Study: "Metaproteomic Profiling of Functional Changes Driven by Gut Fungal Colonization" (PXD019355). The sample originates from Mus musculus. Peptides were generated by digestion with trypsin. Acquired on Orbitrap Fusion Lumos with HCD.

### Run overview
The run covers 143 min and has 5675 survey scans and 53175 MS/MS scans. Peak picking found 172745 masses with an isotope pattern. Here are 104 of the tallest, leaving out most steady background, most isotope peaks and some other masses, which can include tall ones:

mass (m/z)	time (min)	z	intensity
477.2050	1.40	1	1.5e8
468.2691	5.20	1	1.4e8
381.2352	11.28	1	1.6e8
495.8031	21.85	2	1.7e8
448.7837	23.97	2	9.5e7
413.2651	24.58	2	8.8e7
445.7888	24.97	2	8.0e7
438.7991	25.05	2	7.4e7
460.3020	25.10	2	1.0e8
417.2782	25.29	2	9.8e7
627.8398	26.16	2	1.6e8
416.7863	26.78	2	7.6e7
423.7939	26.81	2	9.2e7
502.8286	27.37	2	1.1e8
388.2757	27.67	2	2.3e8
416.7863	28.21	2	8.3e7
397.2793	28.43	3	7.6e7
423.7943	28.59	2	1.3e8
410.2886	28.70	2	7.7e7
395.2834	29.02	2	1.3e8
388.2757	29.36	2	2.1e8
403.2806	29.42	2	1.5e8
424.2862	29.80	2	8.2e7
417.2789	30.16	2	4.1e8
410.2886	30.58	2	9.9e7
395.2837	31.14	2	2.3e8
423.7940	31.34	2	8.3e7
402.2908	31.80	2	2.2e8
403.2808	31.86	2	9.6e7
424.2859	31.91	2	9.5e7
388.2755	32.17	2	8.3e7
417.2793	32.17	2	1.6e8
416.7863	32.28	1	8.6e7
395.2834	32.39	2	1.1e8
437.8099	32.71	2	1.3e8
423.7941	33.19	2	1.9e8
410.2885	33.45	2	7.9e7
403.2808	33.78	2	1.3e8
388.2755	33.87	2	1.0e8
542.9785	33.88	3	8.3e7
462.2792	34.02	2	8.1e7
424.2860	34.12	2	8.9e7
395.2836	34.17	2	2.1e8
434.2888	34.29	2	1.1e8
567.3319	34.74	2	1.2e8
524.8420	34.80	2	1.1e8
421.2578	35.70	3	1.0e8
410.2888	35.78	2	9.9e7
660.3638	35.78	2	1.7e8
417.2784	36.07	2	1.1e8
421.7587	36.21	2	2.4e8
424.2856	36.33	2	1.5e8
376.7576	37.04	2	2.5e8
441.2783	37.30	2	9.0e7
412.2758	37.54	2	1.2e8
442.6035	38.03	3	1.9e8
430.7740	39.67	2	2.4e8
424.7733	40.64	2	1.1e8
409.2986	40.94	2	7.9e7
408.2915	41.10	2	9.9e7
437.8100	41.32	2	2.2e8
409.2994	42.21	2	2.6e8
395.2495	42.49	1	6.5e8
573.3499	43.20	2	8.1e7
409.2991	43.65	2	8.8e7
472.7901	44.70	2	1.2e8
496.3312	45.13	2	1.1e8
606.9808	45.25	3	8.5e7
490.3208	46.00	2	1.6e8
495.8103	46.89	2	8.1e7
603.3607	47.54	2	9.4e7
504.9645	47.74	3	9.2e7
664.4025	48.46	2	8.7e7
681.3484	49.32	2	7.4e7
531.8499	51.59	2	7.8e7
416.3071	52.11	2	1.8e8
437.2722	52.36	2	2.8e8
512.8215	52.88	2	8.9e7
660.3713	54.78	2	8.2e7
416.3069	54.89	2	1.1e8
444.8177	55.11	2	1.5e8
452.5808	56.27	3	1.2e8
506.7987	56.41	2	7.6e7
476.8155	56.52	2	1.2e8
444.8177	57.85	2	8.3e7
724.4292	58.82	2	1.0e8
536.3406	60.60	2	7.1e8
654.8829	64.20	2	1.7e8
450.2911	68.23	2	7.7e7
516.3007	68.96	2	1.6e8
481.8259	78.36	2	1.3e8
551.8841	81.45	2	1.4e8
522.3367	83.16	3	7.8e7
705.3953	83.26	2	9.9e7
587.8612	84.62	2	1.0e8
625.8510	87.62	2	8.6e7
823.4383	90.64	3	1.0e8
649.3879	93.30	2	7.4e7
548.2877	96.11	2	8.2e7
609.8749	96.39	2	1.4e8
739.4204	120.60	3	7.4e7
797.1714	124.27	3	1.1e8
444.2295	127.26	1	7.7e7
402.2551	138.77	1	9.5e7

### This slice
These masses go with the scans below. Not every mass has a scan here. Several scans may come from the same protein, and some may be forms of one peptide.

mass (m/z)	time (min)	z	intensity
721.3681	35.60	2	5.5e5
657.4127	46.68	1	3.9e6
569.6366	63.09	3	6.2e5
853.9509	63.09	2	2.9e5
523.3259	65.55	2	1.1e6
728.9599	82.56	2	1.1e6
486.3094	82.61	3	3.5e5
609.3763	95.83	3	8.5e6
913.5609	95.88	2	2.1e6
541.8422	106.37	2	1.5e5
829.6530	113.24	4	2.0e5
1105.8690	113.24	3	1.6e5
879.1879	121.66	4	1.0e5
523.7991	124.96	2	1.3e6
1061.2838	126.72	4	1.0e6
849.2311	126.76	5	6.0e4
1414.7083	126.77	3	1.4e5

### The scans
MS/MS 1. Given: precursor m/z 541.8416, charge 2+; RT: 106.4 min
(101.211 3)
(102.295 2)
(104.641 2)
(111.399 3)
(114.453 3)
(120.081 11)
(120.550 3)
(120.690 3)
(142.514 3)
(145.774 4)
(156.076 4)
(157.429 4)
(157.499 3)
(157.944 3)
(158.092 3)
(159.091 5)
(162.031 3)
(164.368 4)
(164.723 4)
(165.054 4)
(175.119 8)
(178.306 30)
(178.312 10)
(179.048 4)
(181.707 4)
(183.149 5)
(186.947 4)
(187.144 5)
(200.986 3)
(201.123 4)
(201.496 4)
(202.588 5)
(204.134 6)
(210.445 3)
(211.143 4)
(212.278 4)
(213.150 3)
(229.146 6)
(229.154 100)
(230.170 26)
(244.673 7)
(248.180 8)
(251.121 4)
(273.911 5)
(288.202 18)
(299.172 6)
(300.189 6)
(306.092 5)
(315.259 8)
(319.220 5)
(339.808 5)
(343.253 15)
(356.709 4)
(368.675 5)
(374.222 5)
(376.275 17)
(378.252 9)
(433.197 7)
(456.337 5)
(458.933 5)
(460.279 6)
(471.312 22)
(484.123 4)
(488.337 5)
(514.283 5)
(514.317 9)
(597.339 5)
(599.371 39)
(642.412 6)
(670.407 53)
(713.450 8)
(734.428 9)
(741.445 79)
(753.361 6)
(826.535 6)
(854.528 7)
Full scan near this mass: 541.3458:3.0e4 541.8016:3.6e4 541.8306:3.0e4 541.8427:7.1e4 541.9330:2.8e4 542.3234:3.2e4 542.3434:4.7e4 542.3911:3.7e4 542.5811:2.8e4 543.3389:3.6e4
Assigned peaks:
m/z 229.154: y2 +PI
m/z 343.253: b1 +(tmt)-L
m/z 471.312: b2 +Q
m/z 599.371: b3 +Q
m/z 670.407: b4 +A
m/z 741.445: b5 +A
m/z 854.528: b6 +L
m/z 211.143: y2-H2O
m/z 315.259: a1
m/z 642.412: a4
m/z 713.450: a5
m/z 826.535: a6
m/z 230.170: whole tag
Putative peptide: (tmt)-LQQAALPI
Est. probability: 0.98

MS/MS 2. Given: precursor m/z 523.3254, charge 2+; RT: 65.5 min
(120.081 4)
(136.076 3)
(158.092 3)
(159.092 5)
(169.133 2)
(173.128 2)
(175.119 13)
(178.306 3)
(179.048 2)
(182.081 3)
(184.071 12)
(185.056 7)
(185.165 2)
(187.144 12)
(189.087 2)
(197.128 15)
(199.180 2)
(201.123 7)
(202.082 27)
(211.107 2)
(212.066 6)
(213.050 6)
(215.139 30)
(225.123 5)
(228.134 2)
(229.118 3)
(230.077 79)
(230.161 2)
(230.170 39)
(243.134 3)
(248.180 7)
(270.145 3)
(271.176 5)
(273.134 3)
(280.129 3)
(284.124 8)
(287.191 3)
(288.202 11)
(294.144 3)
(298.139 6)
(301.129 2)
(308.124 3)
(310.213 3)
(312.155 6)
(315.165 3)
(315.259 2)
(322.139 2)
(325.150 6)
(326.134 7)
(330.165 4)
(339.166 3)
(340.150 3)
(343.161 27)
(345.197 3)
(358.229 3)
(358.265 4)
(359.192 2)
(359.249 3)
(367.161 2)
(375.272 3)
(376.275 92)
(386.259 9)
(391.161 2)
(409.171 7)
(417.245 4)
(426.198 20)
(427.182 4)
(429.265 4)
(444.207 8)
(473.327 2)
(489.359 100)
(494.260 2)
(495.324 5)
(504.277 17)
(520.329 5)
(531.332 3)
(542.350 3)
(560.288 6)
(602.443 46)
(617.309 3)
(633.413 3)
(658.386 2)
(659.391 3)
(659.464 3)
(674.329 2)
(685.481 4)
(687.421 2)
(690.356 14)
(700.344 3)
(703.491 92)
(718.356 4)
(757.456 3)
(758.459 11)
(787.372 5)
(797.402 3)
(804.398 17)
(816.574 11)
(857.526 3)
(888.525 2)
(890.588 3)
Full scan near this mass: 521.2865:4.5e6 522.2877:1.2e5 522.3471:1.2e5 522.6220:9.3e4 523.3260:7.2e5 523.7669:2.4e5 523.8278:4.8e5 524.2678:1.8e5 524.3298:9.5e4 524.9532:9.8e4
Assigned peaks:
m/z 376.275: y1 +K(tmt)
m/z 489.359: y2 +L
m/z 602.443: y3 +L
m/z 703.491: y4 +T
m/z 816.574: y5 +I
m/z 230.077: b2 +ND
m/z 343.161: b3 +I
m/z 444.207: b4 +T
m/z 358.265: y1-H2O
m/z 359.249: y1-NH3
m/z 685.481: y4-H2O
m/z 212.066: b2-H2O
m/z 213.050: b2-NH3
m/z 325.150: b3-H2O
m/z 326.134: b3-NH3
m/z 426.198: b4-H2O
m/z 427.182: b4-NH3
m/z 202.082: a2
m/z 315.165: a3
m/z 187.144: internal IT-CO
m/z 197.128: internal IT-H2O
m/z 201.123: internal DI-CO
m/z 215.139: internal IT
m/z 229.118: internal DI
m/z 312.155: internal DIT-H2O
m/z 330.165: internal DIT
m/z 230.170: whole tag
Putative peptide: NDITLLK(tmt)
Est. probability: 0.95

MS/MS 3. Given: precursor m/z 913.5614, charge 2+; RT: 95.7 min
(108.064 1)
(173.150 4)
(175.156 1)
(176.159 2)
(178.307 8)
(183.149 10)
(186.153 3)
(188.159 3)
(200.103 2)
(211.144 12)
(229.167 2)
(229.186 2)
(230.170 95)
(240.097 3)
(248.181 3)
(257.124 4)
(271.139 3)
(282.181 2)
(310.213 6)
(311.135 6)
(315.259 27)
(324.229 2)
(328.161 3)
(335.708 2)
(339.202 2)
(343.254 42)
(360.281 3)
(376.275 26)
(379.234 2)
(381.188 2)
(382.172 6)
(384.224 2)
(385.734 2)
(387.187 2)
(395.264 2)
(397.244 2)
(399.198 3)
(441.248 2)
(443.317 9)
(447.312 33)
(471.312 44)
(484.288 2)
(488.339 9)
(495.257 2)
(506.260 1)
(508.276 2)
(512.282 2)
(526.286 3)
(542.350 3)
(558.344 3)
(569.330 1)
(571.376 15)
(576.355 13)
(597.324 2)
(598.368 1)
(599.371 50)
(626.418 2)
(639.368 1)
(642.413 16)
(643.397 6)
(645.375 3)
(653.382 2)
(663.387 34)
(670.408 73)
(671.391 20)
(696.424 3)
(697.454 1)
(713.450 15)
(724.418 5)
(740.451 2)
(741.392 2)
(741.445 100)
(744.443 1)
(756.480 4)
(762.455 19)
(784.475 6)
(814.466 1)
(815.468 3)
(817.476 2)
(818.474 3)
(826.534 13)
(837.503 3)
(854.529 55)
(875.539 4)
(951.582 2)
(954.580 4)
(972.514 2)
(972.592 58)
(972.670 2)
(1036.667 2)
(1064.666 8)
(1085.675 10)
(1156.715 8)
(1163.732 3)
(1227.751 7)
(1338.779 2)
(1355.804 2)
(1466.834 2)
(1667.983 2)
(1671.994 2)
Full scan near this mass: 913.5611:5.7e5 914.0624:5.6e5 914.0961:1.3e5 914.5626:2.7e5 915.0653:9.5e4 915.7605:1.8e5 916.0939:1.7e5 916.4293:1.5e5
Compared with scan 1, this peptide measures about 743.44 Da heavier. The peaks in common include that scan's b1, b2, b3, b4, b5 and b6. Moved by the same mass: that scan's y2 to 972.592 (y7 here).
Assigned peaks:
m/z 376.275: y1 +K(tmt)
m/z 447.312: y2 +A
m/z 576.355: y3 +E
m/z 663.387: y4 +S
m/z 762.455: y5 +V
m/z 875.539: y6 +I
m/z 972.592: y7 +P
m/z 1085.675: y8 +L
m/z 1156.715: y9 +A
m/z 1227.751: y10 +A
m/z 1355.804: y11 +Q
m/z 343.254: b1 +(tmt)-L
m/z 471.312: b2 +Q
m/z 599.371: b3 +Q
m/z 670.408: b4 +A
m/z 741.445: b5 +A
m/z 854.529: b6 +L
m/z 951.582: b7 +P
m/z 1064.666: b8 +I
m/z 1163.732: b9 +V
m/z 558.344: y3-H2O
m/z 645.375: y4-H2O
m/z 744.443: y5-H2O
m/z 954.580: y7-H2O
m/z 1338.779: y11-NH3
m/z 1466.834: y12-NH3
m/z 653.382: b4-NH3
m/z 724.418: b5-NH3
m/z 837.503: b6-NH3
m/z 315.259: a1
m/z 443.317: a2
m/z 571.376: a3
m/z 642.413: a4
m/z 713.450: a5
m/z 826.534: a6
m/z 1036.667: a8
m/z 183.149: internal LP-CO
m/z 200.103: internal QA
m/z 211.144: internal LP
m/z 257.124: internal QQ
m/z 271.139: internal QAA
m/z 282.181: internal ALP
m/z 310.213: internal PIV
m/z 324.229: internal LPI
m/z 328.161: internal QQA
m/z 384.224: internal QAAL
m/z 387.187: internal VSEA
m/z 395.264: internal ALPI
m/z 397.244: internal PIVS
m/z 399.198: internal QQAA
m/z 526.286: internal PIVSE
m/z 597.324: internal PIVSEA
m/z 230.170: whole tag
Putative peptide: (tmt)-LQQAALPIVSEAK(tmt)
Est. probability: 0.99

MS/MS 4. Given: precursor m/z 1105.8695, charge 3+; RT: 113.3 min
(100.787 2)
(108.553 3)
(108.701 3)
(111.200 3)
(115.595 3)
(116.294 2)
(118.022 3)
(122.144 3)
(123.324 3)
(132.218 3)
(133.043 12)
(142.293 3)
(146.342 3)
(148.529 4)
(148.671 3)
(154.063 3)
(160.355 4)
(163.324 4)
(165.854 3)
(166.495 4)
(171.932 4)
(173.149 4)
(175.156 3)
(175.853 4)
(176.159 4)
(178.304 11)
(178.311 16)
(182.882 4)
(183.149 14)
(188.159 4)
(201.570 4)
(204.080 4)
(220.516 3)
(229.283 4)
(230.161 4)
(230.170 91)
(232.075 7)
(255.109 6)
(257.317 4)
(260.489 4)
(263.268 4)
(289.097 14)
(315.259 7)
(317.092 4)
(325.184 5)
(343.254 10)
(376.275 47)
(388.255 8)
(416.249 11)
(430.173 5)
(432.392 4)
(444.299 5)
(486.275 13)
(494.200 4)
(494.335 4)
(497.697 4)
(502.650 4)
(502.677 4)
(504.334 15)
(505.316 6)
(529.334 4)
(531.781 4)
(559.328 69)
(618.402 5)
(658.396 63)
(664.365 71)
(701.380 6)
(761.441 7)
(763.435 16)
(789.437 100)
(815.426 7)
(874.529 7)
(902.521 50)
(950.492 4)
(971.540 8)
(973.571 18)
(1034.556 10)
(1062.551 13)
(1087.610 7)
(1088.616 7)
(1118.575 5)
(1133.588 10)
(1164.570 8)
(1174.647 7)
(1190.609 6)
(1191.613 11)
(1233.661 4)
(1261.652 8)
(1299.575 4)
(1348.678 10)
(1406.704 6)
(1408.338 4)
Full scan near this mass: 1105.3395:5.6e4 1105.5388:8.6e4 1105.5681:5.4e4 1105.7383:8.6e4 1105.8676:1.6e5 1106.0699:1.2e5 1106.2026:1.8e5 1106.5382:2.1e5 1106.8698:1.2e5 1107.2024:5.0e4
Assigned peaks:
m/z 376.275: y1 +K(tmt)
m/z 504.334: y2 +Q
m/z 664.365: y3 +C(cam)
m/z 763.435: y4 +V
m/z 973.571: y6 +PL
m/z 1087.610: y8 +GG
m/z 1174.647: y9 +S
m/z 343.254: b1 +(tmt)-I
m/z 444.299: b2 +T
m/z 559.328: b3 +D
m/z 658.396: b4 +V
m/z 789.437: b5 +M
m/z 902.521: b6 +I
m/z 1062.551: b7 +C(cam)
m/z 1133.588: b8 +A
m/z 1190.609: b9 +G
m/z 1261.652: b10 +A
m/z 1348.678: b11 +S
m/z 315.259: a1
m/z 761.441: a5
m/z 874.529: a6
m/z 1034.556: a7
m/z 204.080: internal C(cam)A-CO
m/z 232.075: internal C(cam)A
m/z 289.097: internal C(cam)Q
m/z 325.184: internal GGPL
m/z 133.043: C(cam) immonium
m/z 230.170: whole tag
m/z 1088.616: y8 13C
Putative peptide: (tmt)-ITDVMIC(cam)AGASGVSSC(cam)MGDSGGPLVC(cam)QK(tmt)
Est. probability: 0.99

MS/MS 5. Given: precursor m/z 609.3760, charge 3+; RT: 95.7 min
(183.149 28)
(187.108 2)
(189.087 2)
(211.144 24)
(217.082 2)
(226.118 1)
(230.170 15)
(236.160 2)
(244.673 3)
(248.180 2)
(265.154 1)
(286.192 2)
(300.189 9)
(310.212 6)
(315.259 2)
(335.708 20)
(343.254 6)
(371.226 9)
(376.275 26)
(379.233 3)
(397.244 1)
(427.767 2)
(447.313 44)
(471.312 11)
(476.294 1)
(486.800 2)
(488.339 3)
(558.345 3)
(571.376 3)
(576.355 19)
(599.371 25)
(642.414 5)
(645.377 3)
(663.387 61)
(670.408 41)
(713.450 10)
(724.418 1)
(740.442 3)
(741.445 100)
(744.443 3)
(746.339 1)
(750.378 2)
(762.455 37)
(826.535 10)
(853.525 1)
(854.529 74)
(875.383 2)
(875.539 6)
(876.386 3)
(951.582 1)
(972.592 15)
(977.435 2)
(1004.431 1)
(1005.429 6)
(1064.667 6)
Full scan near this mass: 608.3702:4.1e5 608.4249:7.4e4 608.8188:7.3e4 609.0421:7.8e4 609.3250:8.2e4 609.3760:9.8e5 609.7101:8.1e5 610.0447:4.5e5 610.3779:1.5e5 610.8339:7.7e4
The same neutral mass as scan 3, at another charge and at about the same time. Recurring here: scan 3's b8, y1, y2, y3, y4, y5, y6 and y7.
Assigned peaks:
m/z 376.275: y1 +K(tmt)
m/z 447.313: y2 +A
m/z 576.355: y3 +E
m/z 663.387: y4 +S
m/z 762.455: y5 +V
m/z 875.539: y6 +I
m/z 972.592: y7 +P
m/z 486.800: y7^2
m/z 343.254: b1 +(tmt)-L
m/z 471.312: b2 +Q
m/z 599.371: b3 +Q
m/z 670.408: b4 +A
m/z 741.445: b5 +A
m/z 854.529: b6 +L
m/z 951.582: b7 +P
m/z 1064.667: b8 +I
m/z 558.345: y3-H2O
m/z 645.377: y4-H2O
m/z 744.443: y5-H2O
m/z 724.418: b5-NH3
m/z 315.259: a1
m/z 571.376: a3
m/z 642.414: a4
m/z 713.450: a5
m/z 826.535: a6
m/z 183.149: internal LP-CO
m/z 187.108: internal VS
m/z 189.087: internal SE-CO
m/z 211.144: internal LP
m/z 217.082: internal SE
m/z 300.189: internal IVS
m/z 310.212: internal PIV
m/z 397.244: internal PIVS
m/z 230.170: whole tag
Putative peptide: (tmt)-LQQAALPIVSEAK(tmt)
Est. probability: 0.99

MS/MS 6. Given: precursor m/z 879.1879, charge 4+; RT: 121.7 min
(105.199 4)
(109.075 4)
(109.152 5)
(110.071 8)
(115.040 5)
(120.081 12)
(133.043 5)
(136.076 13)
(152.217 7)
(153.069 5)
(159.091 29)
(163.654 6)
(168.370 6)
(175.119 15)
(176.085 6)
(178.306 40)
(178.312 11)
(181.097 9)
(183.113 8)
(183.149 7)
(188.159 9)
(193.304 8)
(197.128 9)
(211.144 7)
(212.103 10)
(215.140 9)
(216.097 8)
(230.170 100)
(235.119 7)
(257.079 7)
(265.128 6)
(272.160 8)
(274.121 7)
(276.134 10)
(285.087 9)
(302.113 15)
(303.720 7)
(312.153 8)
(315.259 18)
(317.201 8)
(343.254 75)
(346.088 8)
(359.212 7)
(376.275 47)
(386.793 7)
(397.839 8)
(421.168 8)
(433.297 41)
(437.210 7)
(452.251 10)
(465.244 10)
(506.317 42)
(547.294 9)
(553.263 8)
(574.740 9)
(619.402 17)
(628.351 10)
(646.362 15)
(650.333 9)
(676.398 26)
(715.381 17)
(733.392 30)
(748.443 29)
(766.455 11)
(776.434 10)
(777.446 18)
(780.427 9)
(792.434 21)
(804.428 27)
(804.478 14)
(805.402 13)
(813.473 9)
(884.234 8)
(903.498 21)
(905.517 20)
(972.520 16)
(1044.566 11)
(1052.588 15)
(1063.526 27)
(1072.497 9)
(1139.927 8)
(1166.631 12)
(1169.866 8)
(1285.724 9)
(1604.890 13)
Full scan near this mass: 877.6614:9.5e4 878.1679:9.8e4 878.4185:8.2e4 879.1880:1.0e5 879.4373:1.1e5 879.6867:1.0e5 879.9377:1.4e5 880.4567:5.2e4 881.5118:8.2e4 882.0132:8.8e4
Assigned peaks:
m/z 376.275: y1 +K(tmt)
m/z 433.297: y2 +G
m/z 676.398: y4 +GW
m/z 777.446: y5 +T
m/z 317.201: b1 +(tmt)-S
m/z 547.294: b3 +ET
m/z 646.362: b4 +V
m/z 733.392: b5 +S
m/z 804.428: b6 +A
m/z 903.498: b7 +V
m/z 1063.526: b8 +C(cam)
m/z 628.351: b4-H2O
m/z 715.381: b5-H2O
m/z 776.434: a6
m/z 272.160: internal GTL
m/z 346.088: internal DDD
m/z 120.081: F immonium
m/z 133.043: C(cam) immonium
m/z 159.091: W immonium
m/z 230.170: whole tag
Putative peptide: (tmt)-SETVSAVC(cam)LPTVDDDFPAGTLC(cam)ATTGWGK(tmt)
Est. probability: 0.90

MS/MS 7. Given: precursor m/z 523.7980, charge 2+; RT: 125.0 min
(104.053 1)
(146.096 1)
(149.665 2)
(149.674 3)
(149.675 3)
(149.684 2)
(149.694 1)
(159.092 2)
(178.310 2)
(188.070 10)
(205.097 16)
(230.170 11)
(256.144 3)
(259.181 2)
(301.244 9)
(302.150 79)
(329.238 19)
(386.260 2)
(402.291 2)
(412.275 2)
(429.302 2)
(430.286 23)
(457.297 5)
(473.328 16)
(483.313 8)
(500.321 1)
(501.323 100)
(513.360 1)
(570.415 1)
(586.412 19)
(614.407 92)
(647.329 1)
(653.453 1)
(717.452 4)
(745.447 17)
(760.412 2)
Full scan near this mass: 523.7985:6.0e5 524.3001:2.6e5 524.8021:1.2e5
Assigned peaks:
m/z 205.097: y1 +W
m/z 302.150: y2 +P
m/z 329.238: b1 +(tmt)-V
m/z 430.286: b2 +T
m/z 501.323: b3 +A
m/z 614.407: b4 +L
m/z 745.447: b5 +M
m/z 412.275: b2-H2O
m/z 483.313: b3-H2O
m/z 301.244: a1
m/z 402.291: a2
m/z 473.328: a3
m/z 586.412: a4
m/z 717.452: a5
m/z 104.053: M immonium
m/z 159.092: W immonium
m/z 230.170: whole tag
Putative peptide: (tmt)-VTALMPW
Est. probability: 0.99

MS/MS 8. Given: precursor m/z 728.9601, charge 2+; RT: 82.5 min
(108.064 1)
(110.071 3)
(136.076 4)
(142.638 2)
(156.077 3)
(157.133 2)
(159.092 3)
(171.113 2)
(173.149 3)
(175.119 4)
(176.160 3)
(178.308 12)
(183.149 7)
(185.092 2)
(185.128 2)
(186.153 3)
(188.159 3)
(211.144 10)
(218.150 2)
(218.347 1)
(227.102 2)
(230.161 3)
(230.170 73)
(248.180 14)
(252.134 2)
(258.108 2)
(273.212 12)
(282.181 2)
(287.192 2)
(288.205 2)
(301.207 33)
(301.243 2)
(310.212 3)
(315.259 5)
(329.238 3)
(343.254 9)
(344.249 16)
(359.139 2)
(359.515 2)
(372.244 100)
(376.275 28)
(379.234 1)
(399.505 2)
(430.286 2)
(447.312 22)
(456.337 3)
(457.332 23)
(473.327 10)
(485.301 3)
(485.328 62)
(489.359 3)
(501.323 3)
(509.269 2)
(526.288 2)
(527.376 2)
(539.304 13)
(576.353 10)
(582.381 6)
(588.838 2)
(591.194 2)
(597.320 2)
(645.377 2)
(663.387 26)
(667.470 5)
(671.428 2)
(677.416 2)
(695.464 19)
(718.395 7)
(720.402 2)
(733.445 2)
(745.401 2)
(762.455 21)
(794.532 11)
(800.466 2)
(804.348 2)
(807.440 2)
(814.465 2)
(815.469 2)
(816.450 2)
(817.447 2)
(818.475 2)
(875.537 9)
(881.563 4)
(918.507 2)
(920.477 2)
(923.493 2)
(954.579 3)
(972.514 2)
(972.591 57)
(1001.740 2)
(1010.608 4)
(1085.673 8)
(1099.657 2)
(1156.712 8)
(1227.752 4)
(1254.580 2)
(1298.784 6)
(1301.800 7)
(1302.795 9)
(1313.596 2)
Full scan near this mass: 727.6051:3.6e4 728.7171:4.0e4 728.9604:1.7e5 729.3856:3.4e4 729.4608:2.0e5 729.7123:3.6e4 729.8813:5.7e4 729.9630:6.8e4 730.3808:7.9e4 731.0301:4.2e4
Against scan 5, the neutral mass is about 369.20 Da lighter. The peaks in common include scan 5's y1, y2, y3, y4, y5, y6 and y7. Moved by the same mass: that scan's b4 to 301.207 (b1 here), b5 to 372.244 (b2 here), b6 to 485.328 (b3 here), b7 to 582.381 (b4 here), b8 to 695.464 (b5 here).
Assigned peaks:
m/z 376.275: y1 +K(tmt)
m/z 447.312: y2 +A
m/z 576.353: y3 +E
m/z 663.387: y4 +S
m/z 762.455: y5 +V
m/z 875.537: y6 +I
m/z 972.591: y7 +P
m/z 1085.673: y8 +L
m/z 1156.712: y9 +A
m/z 301.207: b1 +(tmt)-A
m/z 372.244: b2 +A
m/z 485.328: b3 +L
m/z 582.381: b4 +P
m/z 695.464: b5 +I
m/z 794.532: b6 +V
m/z 881.563: b7 +S
m/z 1010.608: b8 +E
m/z 430.286: y2-NH3
m/z 645.377: y4-H2O
m/z 954.579: y7-H2O
m/z 273.212: a1
m/z 344.249: a2
m/z 457.332: a3
m/z 667.470: a5
m/z 157.133: internal AL-CO
m/z 183.149: internal LP-CO
m/z 185.128: internal AL
m/z 211.144: internal LP
m/z 282.181: internal ALP
m/z 310.212: internal PIV
m/z 526.288: internal PIVSE
m/z 597.320: internal PIVSEA
m/z 230.170: whole tag
Putative peptide: (tmt)-AALPIVSEAK(tmt)
Est. probability: 0.99

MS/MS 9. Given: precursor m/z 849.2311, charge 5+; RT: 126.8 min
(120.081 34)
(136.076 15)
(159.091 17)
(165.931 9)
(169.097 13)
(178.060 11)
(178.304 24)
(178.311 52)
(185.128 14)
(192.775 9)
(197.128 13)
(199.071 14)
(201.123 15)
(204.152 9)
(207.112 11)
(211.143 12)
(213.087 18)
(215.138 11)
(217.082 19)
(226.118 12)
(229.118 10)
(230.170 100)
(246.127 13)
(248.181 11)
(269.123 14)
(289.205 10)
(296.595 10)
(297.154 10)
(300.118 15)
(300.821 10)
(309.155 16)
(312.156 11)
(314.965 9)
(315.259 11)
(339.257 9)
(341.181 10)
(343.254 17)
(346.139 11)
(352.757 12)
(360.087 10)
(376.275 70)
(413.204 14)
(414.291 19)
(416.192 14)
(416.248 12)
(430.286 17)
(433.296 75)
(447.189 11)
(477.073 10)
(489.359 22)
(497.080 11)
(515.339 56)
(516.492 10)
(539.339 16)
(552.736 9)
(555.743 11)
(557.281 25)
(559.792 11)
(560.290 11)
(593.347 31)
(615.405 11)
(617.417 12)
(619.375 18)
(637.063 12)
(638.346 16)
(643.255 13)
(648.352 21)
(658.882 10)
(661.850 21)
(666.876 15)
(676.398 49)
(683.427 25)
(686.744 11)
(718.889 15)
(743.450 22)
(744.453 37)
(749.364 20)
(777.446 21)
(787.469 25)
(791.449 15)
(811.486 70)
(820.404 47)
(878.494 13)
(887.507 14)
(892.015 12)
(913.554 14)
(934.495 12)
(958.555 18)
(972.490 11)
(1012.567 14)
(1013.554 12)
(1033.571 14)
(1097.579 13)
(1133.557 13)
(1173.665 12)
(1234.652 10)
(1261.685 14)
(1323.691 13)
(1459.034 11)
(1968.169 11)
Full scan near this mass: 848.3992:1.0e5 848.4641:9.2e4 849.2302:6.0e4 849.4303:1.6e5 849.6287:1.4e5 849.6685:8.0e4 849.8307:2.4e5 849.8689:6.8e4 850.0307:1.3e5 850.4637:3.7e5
Compared with scan 6, this peptide measures about 728.40 Da heavier. Recurring here: scan 6's y1, y2, y4 and y5.
Assigned peaks:
m/z 376.275: y1 +K(tmt)
m/z 433.296: y2 +G
m/z 619.375: y3 +W
m/z 676.398: y4 +G
m/z 777.446: y5 +T
m/z 878.494: y6 +T
m/z 1323.691: y10
m/z 343.254: b1 +(tmt)-L
m/z 414.291: b2 +A
m/z 515.339: b3 +T
m/z 683.427: b5 +PA
m/z 811.486: b6 +Q
m/z 958.555: b7 +F
m/z 315.259: a1
m/z 226.118: internal PAG
m/z 297.154: internal PAQ
m/z 341.181: internal ATPA
m/z 413.204: internal PTVD
m/z 643.255: internal PTVDDD
m/z 120.081: F immonium
m/z 159.091: W immonium
m/z 230.170: whole tag
Putative peptide: (tmt)-LATPAQFSETVSAVC(cam)LPTVDDDFPAGTLC(cam)ATTGWGK(tmt)
Est. probability: 0.90

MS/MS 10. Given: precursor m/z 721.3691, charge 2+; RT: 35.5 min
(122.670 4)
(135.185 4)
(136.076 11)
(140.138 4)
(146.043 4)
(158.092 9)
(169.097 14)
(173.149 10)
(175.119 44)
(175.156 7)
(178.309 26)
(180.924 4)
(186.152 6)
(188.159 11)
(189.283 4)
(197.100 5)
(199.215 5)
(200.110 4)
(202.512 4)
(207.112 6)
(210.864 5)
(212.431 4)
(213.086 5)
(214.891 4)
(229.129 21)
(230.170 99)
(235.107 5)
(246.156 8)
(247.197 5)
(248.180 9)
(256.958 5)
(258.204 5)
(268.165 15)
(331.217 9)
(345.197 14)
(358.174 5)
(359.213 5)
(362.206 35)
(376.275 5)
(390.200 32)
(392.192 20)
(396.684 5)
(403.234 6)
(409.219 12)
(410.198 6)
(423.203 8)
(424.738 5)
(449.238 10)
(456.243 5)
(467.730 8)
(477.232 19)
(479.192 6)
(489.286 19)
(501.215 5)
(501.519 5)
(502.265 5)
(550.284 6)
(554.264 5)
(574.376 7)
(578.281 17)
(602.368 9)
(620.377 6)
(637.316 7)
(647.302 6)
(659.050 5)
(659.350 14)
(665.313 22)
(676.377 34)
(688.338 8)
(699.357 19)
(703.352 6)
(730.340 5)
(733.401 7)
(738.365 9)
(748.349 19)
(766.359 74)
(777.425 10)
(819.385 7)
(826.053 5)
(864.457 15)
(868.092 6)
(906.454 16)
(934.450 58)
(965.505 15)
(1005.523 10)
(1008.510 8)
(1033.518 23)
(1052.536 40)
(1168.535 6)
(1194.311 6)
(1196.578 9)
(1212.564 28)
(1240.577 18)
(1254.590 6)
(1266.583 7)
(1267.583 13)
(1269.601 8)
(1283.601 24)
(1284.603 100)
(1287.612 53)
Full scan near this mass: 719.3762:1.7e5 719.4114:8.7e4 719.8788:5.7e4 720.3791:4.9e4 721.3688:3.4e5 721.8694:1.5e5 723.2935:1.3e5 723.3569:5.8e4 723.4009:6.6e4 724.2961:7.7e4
Assigned peaks:
m/z 175.119: y1 +R
m/z 246.156: y2 +A
m/z 409.219: y3 +Y
m/z 676.377: y6 +PAV
m/z 777.425: y7 +T
m/z 864.457: y8 +S
m/z 965.505: y9 +T
m/z 1052.536: y10 +S
m/z 390.200: b1 +(tmt)-C(cam)
m/z 477.232: b2 +S
m/z 578.281: b3 +T
m/z 665.313: b4 +S
m/z 766.359: b5 +T
m/z 934.450: b7 +PA
m/z 1033.518: b8 +V
m/z 1196.578: b9 +Y
m/z 158.092: y1-NH3
m/z 229.129: y2-NH3
m/z 392.192: y3-NH3
m/z 659.350: y6-NH3
m/z 647.302: b4-H2O
m/z 748.349: b5-H2O
m/z 362.206: a1
m/z 449.238: a2
m/z 550.284: a3
m/z 637.316: a4
m/z 738.365: a5
m/z 906.454: a7
m/z 1005.523: a8
m/z 169.097: internal PA
m/z 207.112: internal YA-CO
m/z 235.107: internal YA
m/z 268.165: internal PAV
m/z 502.265: internal PAVYA
m/z 136.076: Y immonium
m/z 230.170: whole tag
Putative peptide: (tmt)-C(cam)STSTPAVYAR
Est. probability: 0.99

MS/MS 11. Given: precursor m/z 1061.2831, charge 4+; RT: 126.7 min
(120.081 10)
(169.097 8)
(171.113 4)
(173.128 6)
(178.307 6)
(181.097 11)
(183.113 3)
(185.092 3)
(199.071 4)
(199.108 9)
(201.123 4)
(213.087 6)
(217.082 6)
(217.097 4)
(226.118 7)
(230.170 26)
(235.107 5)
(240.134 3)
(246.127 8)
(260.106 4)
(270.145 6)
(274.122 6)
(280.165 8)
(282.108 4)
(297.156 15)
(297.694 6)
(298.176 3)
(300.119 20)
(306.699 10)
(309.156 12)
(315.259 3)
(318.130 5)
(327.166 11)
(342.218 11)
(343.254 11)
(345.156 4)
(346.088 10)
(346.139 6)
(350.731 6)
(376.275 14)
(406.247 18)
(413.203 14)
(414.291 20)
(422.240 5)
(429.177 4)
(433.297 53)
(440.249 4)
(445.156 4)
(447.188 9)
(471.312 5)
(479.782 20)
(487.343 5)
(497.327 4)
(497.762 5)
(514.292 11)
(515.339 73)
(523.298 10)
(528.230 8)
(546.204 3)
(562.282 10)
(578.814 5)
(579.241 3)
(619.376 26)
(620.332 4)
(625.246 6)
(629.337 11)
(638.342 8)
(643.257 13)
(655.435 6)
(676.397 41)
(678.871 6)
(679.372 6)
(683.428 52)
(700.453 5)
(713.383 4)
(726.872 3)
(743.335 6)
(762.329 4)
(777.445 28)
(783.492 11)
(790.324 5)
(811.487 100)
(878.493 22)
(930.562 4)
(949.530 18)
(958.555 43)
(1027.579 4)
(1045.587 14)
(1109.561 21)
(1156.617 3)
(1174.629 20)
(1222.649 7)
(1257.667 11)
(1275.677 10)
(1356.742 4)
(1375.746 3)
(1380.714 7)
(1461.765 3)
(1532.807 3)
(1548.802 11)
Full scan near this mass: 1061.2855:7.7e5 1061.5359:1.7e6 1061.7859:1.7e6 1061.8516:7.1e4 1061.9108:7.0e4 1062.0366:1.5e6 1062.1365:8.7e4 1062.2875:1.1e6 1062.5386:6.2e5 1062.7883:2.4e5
The same neutral mass as scan 9, in a different charge state and at about the same time. Shared peaks include that scan's b6, b7, y1, y2, y3, y4, y5 and y6.
Assigned peaks:
m/z 376.275: y1 +K(tmt)
m/z 433.297: y2 +G
m/z 619.376: y3 +W
m/z 676.397: y4 +G
m/z 777.445: y5 +T
m/z 878.493: y6 +T
m/z 949.530: y7 +A
m/z 1109.561: y8 +C(cam)
m/z 1222.649: y9 +L
m/z 1380.714: y11 +GT
m/z 1548.802: y13 +PA
m/z 343.254: b1 +(tmt)-L
m/z 414.291: b2 +A
m/z 515.339: b3 +T
m/z 683.428: b5 +PA
m/z 811.487: b6 +Q
m/z 958.555: b7 +F
m/z 1045.587: b8 +S
m/z 1174.629: b9 +E
m/z 1275.677: b10 +T
m/z 1461.765: b12 +VS
m/z 1532.807: b13 +A
m/z 497.327: b3-H2O
m/z 1027.579: b8-H2O
m/z 1156.617: b9-H2O
m/z 1257.667: b10-H2O
m/z 1356.742: b11-H2O
m/z 315.259: a1
m/z 487.343: a3
m/z 655.435: a5
m/z 783.492: a6
m/z 930.562: a7
m/z 169.097: internal PA
m/z 171.113: internal AV
m/z 173.128: internal TV-CO
m/z 181.097: internal TP-H2O
m/z 183.113: internal TV-H2O
m/z 199.071: internal SE-H2O
m/z 199.108: internal TP
m/z 201.123: internal TV
m/z 217.082: internal SE
m/z 217.097: internal FS-H2O
m/z 226.118: internal PAG
m/z 235.107: internal FS
m/z 246.127: internal C(cam)L-CO
m/z 260.106: internal VC(cam)
m/z 270.145: internal ATP
m/z 274.122: internal C(cam)L
m/z 280.165: internal PTV-H2O
m/z 297.156: internal PAQ
m/z 298.176: internal PTV
m/z 300.119: internal SET-H2O
m/z 318.130: internal SET
m/z 327.166: internal PAGT
m/z 345.156: internal TGW
m/z 346.088: internal DDD
m/z 413.203: internal PTVD
m/z 440.249: internal PAGTL
m/z 445.156: internal VDDD
m/z 528.230: internal PTVDD
m/z 643.257: internal PTVDDD
m/z 120.081: F immonium
m/z 230.170: whole tag
Putative peptide: (tmt)-LATPAQFSETVSAVC(cam)LPTVDDDFPAGTLC(cam)ATTGWGK(tmt)
Est. probability: 0.99

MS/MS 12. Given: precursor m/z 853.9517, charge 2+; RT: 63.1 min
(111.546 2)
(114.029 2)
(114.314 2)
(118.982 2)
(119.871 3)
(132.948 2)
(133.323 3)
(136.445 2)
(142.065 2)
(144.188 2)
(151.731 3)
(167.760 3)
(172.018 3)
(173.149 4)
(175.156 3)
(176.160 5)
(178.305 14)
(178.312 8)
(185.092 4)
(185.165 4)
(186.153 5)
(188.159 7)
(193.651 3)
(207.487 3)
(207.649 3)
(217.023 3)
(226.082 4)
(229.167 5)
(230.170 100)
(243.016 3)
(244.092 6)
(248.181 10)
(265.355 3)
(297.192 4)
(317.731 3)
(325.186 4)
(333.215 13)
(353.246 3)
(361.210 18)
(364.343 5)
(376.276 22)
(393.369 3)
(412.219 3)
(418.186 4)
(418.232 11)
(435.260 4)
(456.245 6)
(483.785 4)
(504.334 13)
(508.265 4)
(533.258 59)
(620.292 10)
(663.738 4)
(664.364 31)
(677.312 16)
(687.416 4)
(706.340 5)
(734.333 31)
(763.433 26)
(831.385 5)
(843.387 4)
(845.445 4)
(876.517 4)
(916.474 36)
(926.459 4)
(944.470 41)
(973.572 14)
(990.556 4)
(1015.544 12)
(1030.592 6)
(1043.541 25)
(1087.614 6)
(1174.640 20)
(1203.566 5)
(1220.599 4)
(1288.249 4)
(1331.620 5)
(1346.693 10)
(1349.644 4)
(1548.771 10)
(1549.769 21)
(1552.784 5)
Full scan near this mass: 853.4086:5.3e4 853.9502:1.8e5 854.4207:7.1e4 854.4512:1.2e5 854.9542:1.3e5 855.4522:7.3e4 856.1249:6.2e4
Compared with scan 4, this peptide measures about 1608.70 Da lighter. Shared peaks include that scan's y1, y2, y3, y4, y6, y8 and y9.
Assigned peaks:
m/z 376.276: y1 +K(tmt)
m/z 504.334: y2 +Q
m/z 664.364: y3 +C(cam)
m/z 763.433: y4 +V
m/z 876.517: y5 +L
m/z 973.572: y6 +P
m/z 1030.592: y7 +G
m/z 1087.614: y8 +G
m/z 1174.640: y9 +S
m/z 1346.693: y11 +GD
m/z 361.210: b1 +(tmt)-M
m/z 418.232: b2 +G
m/z 533.258: b3 +D
m/z 620.292: b4 +S
m/z 677.312: b5 +G
m/z 734.333: b6 +G
m/z 831.385: b7 +P
m/z 944.470: b8 +L
m/z 1043.541: b9 +V
m/z 1203.566: b10 +C(cam)
m/z 1331.620: b11 +Q
m/z 926.459: b8-H2O
m/z 333.215: a1
m/z 706.340: a6
m/z 916.474: a8
m/z 1015.544: a9
m/z 845.445: precursor-NH3^2
m/z 325.186: internal GGPL
m/z 230.170: whole tag
Putative peptide: (tmt)-MGDSGGPLVC(cam)QK(tmt)
Est. probability: 0.99

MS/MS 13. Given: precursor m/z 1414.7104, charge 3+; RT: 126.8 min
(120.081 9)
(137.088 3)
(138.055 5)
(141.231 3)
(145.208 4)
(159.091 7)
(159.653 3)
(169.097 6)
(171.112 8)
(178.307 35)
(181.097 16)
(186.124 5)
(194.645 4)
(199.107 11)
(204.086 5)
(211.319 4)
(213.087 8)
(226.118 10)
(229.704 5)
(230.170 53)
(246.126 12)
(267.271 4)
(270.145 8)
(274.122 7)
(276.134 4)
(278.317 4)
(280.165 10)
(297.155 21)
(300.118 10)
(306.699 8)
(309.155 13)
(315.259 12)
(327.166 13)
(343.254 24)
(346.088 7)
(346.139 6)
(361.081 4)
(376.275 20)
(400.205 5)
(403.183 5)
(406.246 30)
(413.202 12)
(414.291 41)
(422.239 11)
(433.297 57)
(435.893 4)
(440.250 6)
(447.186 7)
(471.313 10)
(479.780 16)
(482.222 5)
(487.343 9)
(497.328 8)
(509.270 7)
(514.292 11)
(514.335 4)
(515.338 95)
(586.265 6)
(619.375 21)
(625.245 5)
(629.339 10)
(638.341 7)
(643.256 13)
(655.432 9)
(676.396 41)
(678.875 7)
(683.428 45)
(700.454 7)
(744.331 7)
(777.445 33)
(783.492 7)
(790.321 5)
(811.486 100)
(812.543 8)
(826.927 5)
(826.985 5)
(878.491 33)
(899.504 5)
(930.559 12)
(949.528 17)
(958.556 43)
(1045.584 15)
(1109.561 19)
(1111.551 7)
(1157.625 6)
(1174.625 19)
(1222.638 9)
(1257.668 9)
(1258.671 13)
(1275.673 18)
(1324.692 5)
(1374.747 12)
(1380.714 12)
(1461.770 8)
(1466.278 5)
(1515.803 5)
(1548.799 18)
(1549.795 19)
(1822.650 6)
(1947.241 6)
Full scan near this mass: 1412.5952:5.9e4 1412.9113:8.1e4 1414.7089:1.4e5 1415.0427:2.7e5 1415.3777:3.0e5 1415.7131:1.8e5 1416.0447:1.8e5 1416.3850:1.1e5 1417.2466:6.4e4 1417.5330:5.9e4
The same neutral mass as scan 11, at another charge and at about the same time. Shared peaks include that scan's y4, y5, y6, y7, y8, y9, y11 and y13.
Assigned peaks:
m/z 376.275: y1 +K(tmt)
m/z 433.297: y2 +G
m/z 619.375: y3 +W
m/z 676.396: y4 +G
m/z 777.445: y5 +T
m/z 878.491: y6 +T
m/z 949.528: y7 +A
m/z 1109.561: y8 +C(cam)
m/z 1222.638: y9 +L
m/z 1380.714: y11 +GT
m/z 1548.799: y13 +PA
m/z 343.254: b1 +(tmt)-L
m/z 414.291: b2 +A
m/z 515.338: b3 +T
m/z 683.428: b5 +PA
m/z 811.486: b6 +Q
m/z 958.556: b7 +F
m/z 1045.584: b8 +S
m/z 1174.625: b9 +E
m/z 1275.673: b10 +T
m/z 1374.747: b11 +V
m/z 1461.770: b12 +S
m/z 497.328: b3-H2O
m/z 1257.668: b10-H2O
m/z 315.259: a1
m/z 487.343: a3
m/z 655.432: a5
m/z 783.492: a6
m/z 930.559: a7
m/z 169.097: internal PA
m/z 171.112: internal AV
m/z 181.097: internal TP-H2O
m/z 199.107: internal TP
m/z 226.118: internal PAG
m/z 246.126: internal C(cam)L-CO
m/z 270.145: internal ATP
m/z 274.122: internal C(cam)L
m/z 276.134: internal QF
m/z 297.155: internal PAQ
m/z 327.166: internal PAGT
m/z 346.088: internal DDD
m/z 413.202: internal PTVD
m/z 440.250: internal PAGTL
m/z 643.256: internal PTVDDD
m/z 120.081: F immonium
m/z 159.091: W immonium
m/z 230.170: whole tag
m/z 1258.671: b10-H2O 13C
m/z 1549.795: y13 13C
Putative peptide: (tmt)-LATPAQFSETVSAVC(cam)LPTVDDDFPAGTLC(cam)ATTGWGK(tmt)
Est. probability: 0.99

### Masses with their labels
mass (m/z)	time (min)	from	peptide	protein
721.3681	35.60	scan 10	(tmt)-C(cam)STSTPAVYAR	Ctrb1
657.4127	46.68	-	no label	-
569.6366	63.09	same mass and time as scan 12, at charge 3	(tmt)-MGDSGGPLVC(cam)QK(tmt)	Ctrb1
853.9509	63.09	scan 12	(tmt)-MGDSGGPLVC(cam)QK(tmt)	Ctrb1
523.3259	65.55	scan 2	NDITLLK(tmt)	Ctrb1
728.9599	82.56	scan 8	(tmt)-AALPIVSEAK(tmt)	Ctrb1
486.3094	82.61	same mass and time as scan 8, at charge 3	(tmt)-AALPIVSEAK(tmt)	Ctrb1
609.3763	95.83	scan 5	(tmt)-LQQAALPIVSEAK(tmt)	Ctrb1
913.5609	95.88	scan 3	(tmt)-LQQAALPIVSEAK(tmt)	Ctrb1
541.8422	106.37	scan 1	(tmt)-LQQAALPI	Ctrb1 (or a close relative)
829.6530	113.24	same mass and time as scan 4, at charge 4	(tmt)-ITDVMIC(cam)AGASGVSSC(cam)MGDSGGPLVC(cam)QK(tmt)	Ctrb1
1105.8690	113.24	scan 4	(tmt)-ITDVMIC(cam)AGASGVSSC(cam)MGDSGGPLVC(cam)QK(tmt)	Ctrb1
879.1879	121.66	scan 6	(tmt)-SETVSAVC(cam)LPTVDDDFPAGTLC(cam)ATTGWGK(tmt)	Ctrb1
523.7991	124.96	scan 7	(tmt)-VTALMPW	Ctrb1
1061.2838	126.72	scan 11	(tmt)-LATPAQFSETVSAVC(cam)LPTVDDDFPAGTLC(cam)ATTGWGK(tmt)	Ctrb1
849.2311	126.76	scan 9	(tmt)-LATPAQFSETVSAVC(cam)LPTVDDDFPAGTLC(cam)ATTGWGK(tmt)	Ctrb1
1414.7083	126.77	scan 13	(tmt)-LATPAQFSETVSAVC(cam)LPTVDDDFPAGTLC(cam)ATTGWGK(tmt)	Ctrb1

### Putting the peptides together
- Scans 1, 2, 3, 4, 5, 6, 7, 8, 9, 10, 11, 12 and 13: 10 peptides of Chymotrypsinogen B (Ctrb1, Q9CR35). These scans cover residues 119-161, 173-185, 194-221 and 238-255 of its 263 residues. 1 of the peptides could also come from a close relative.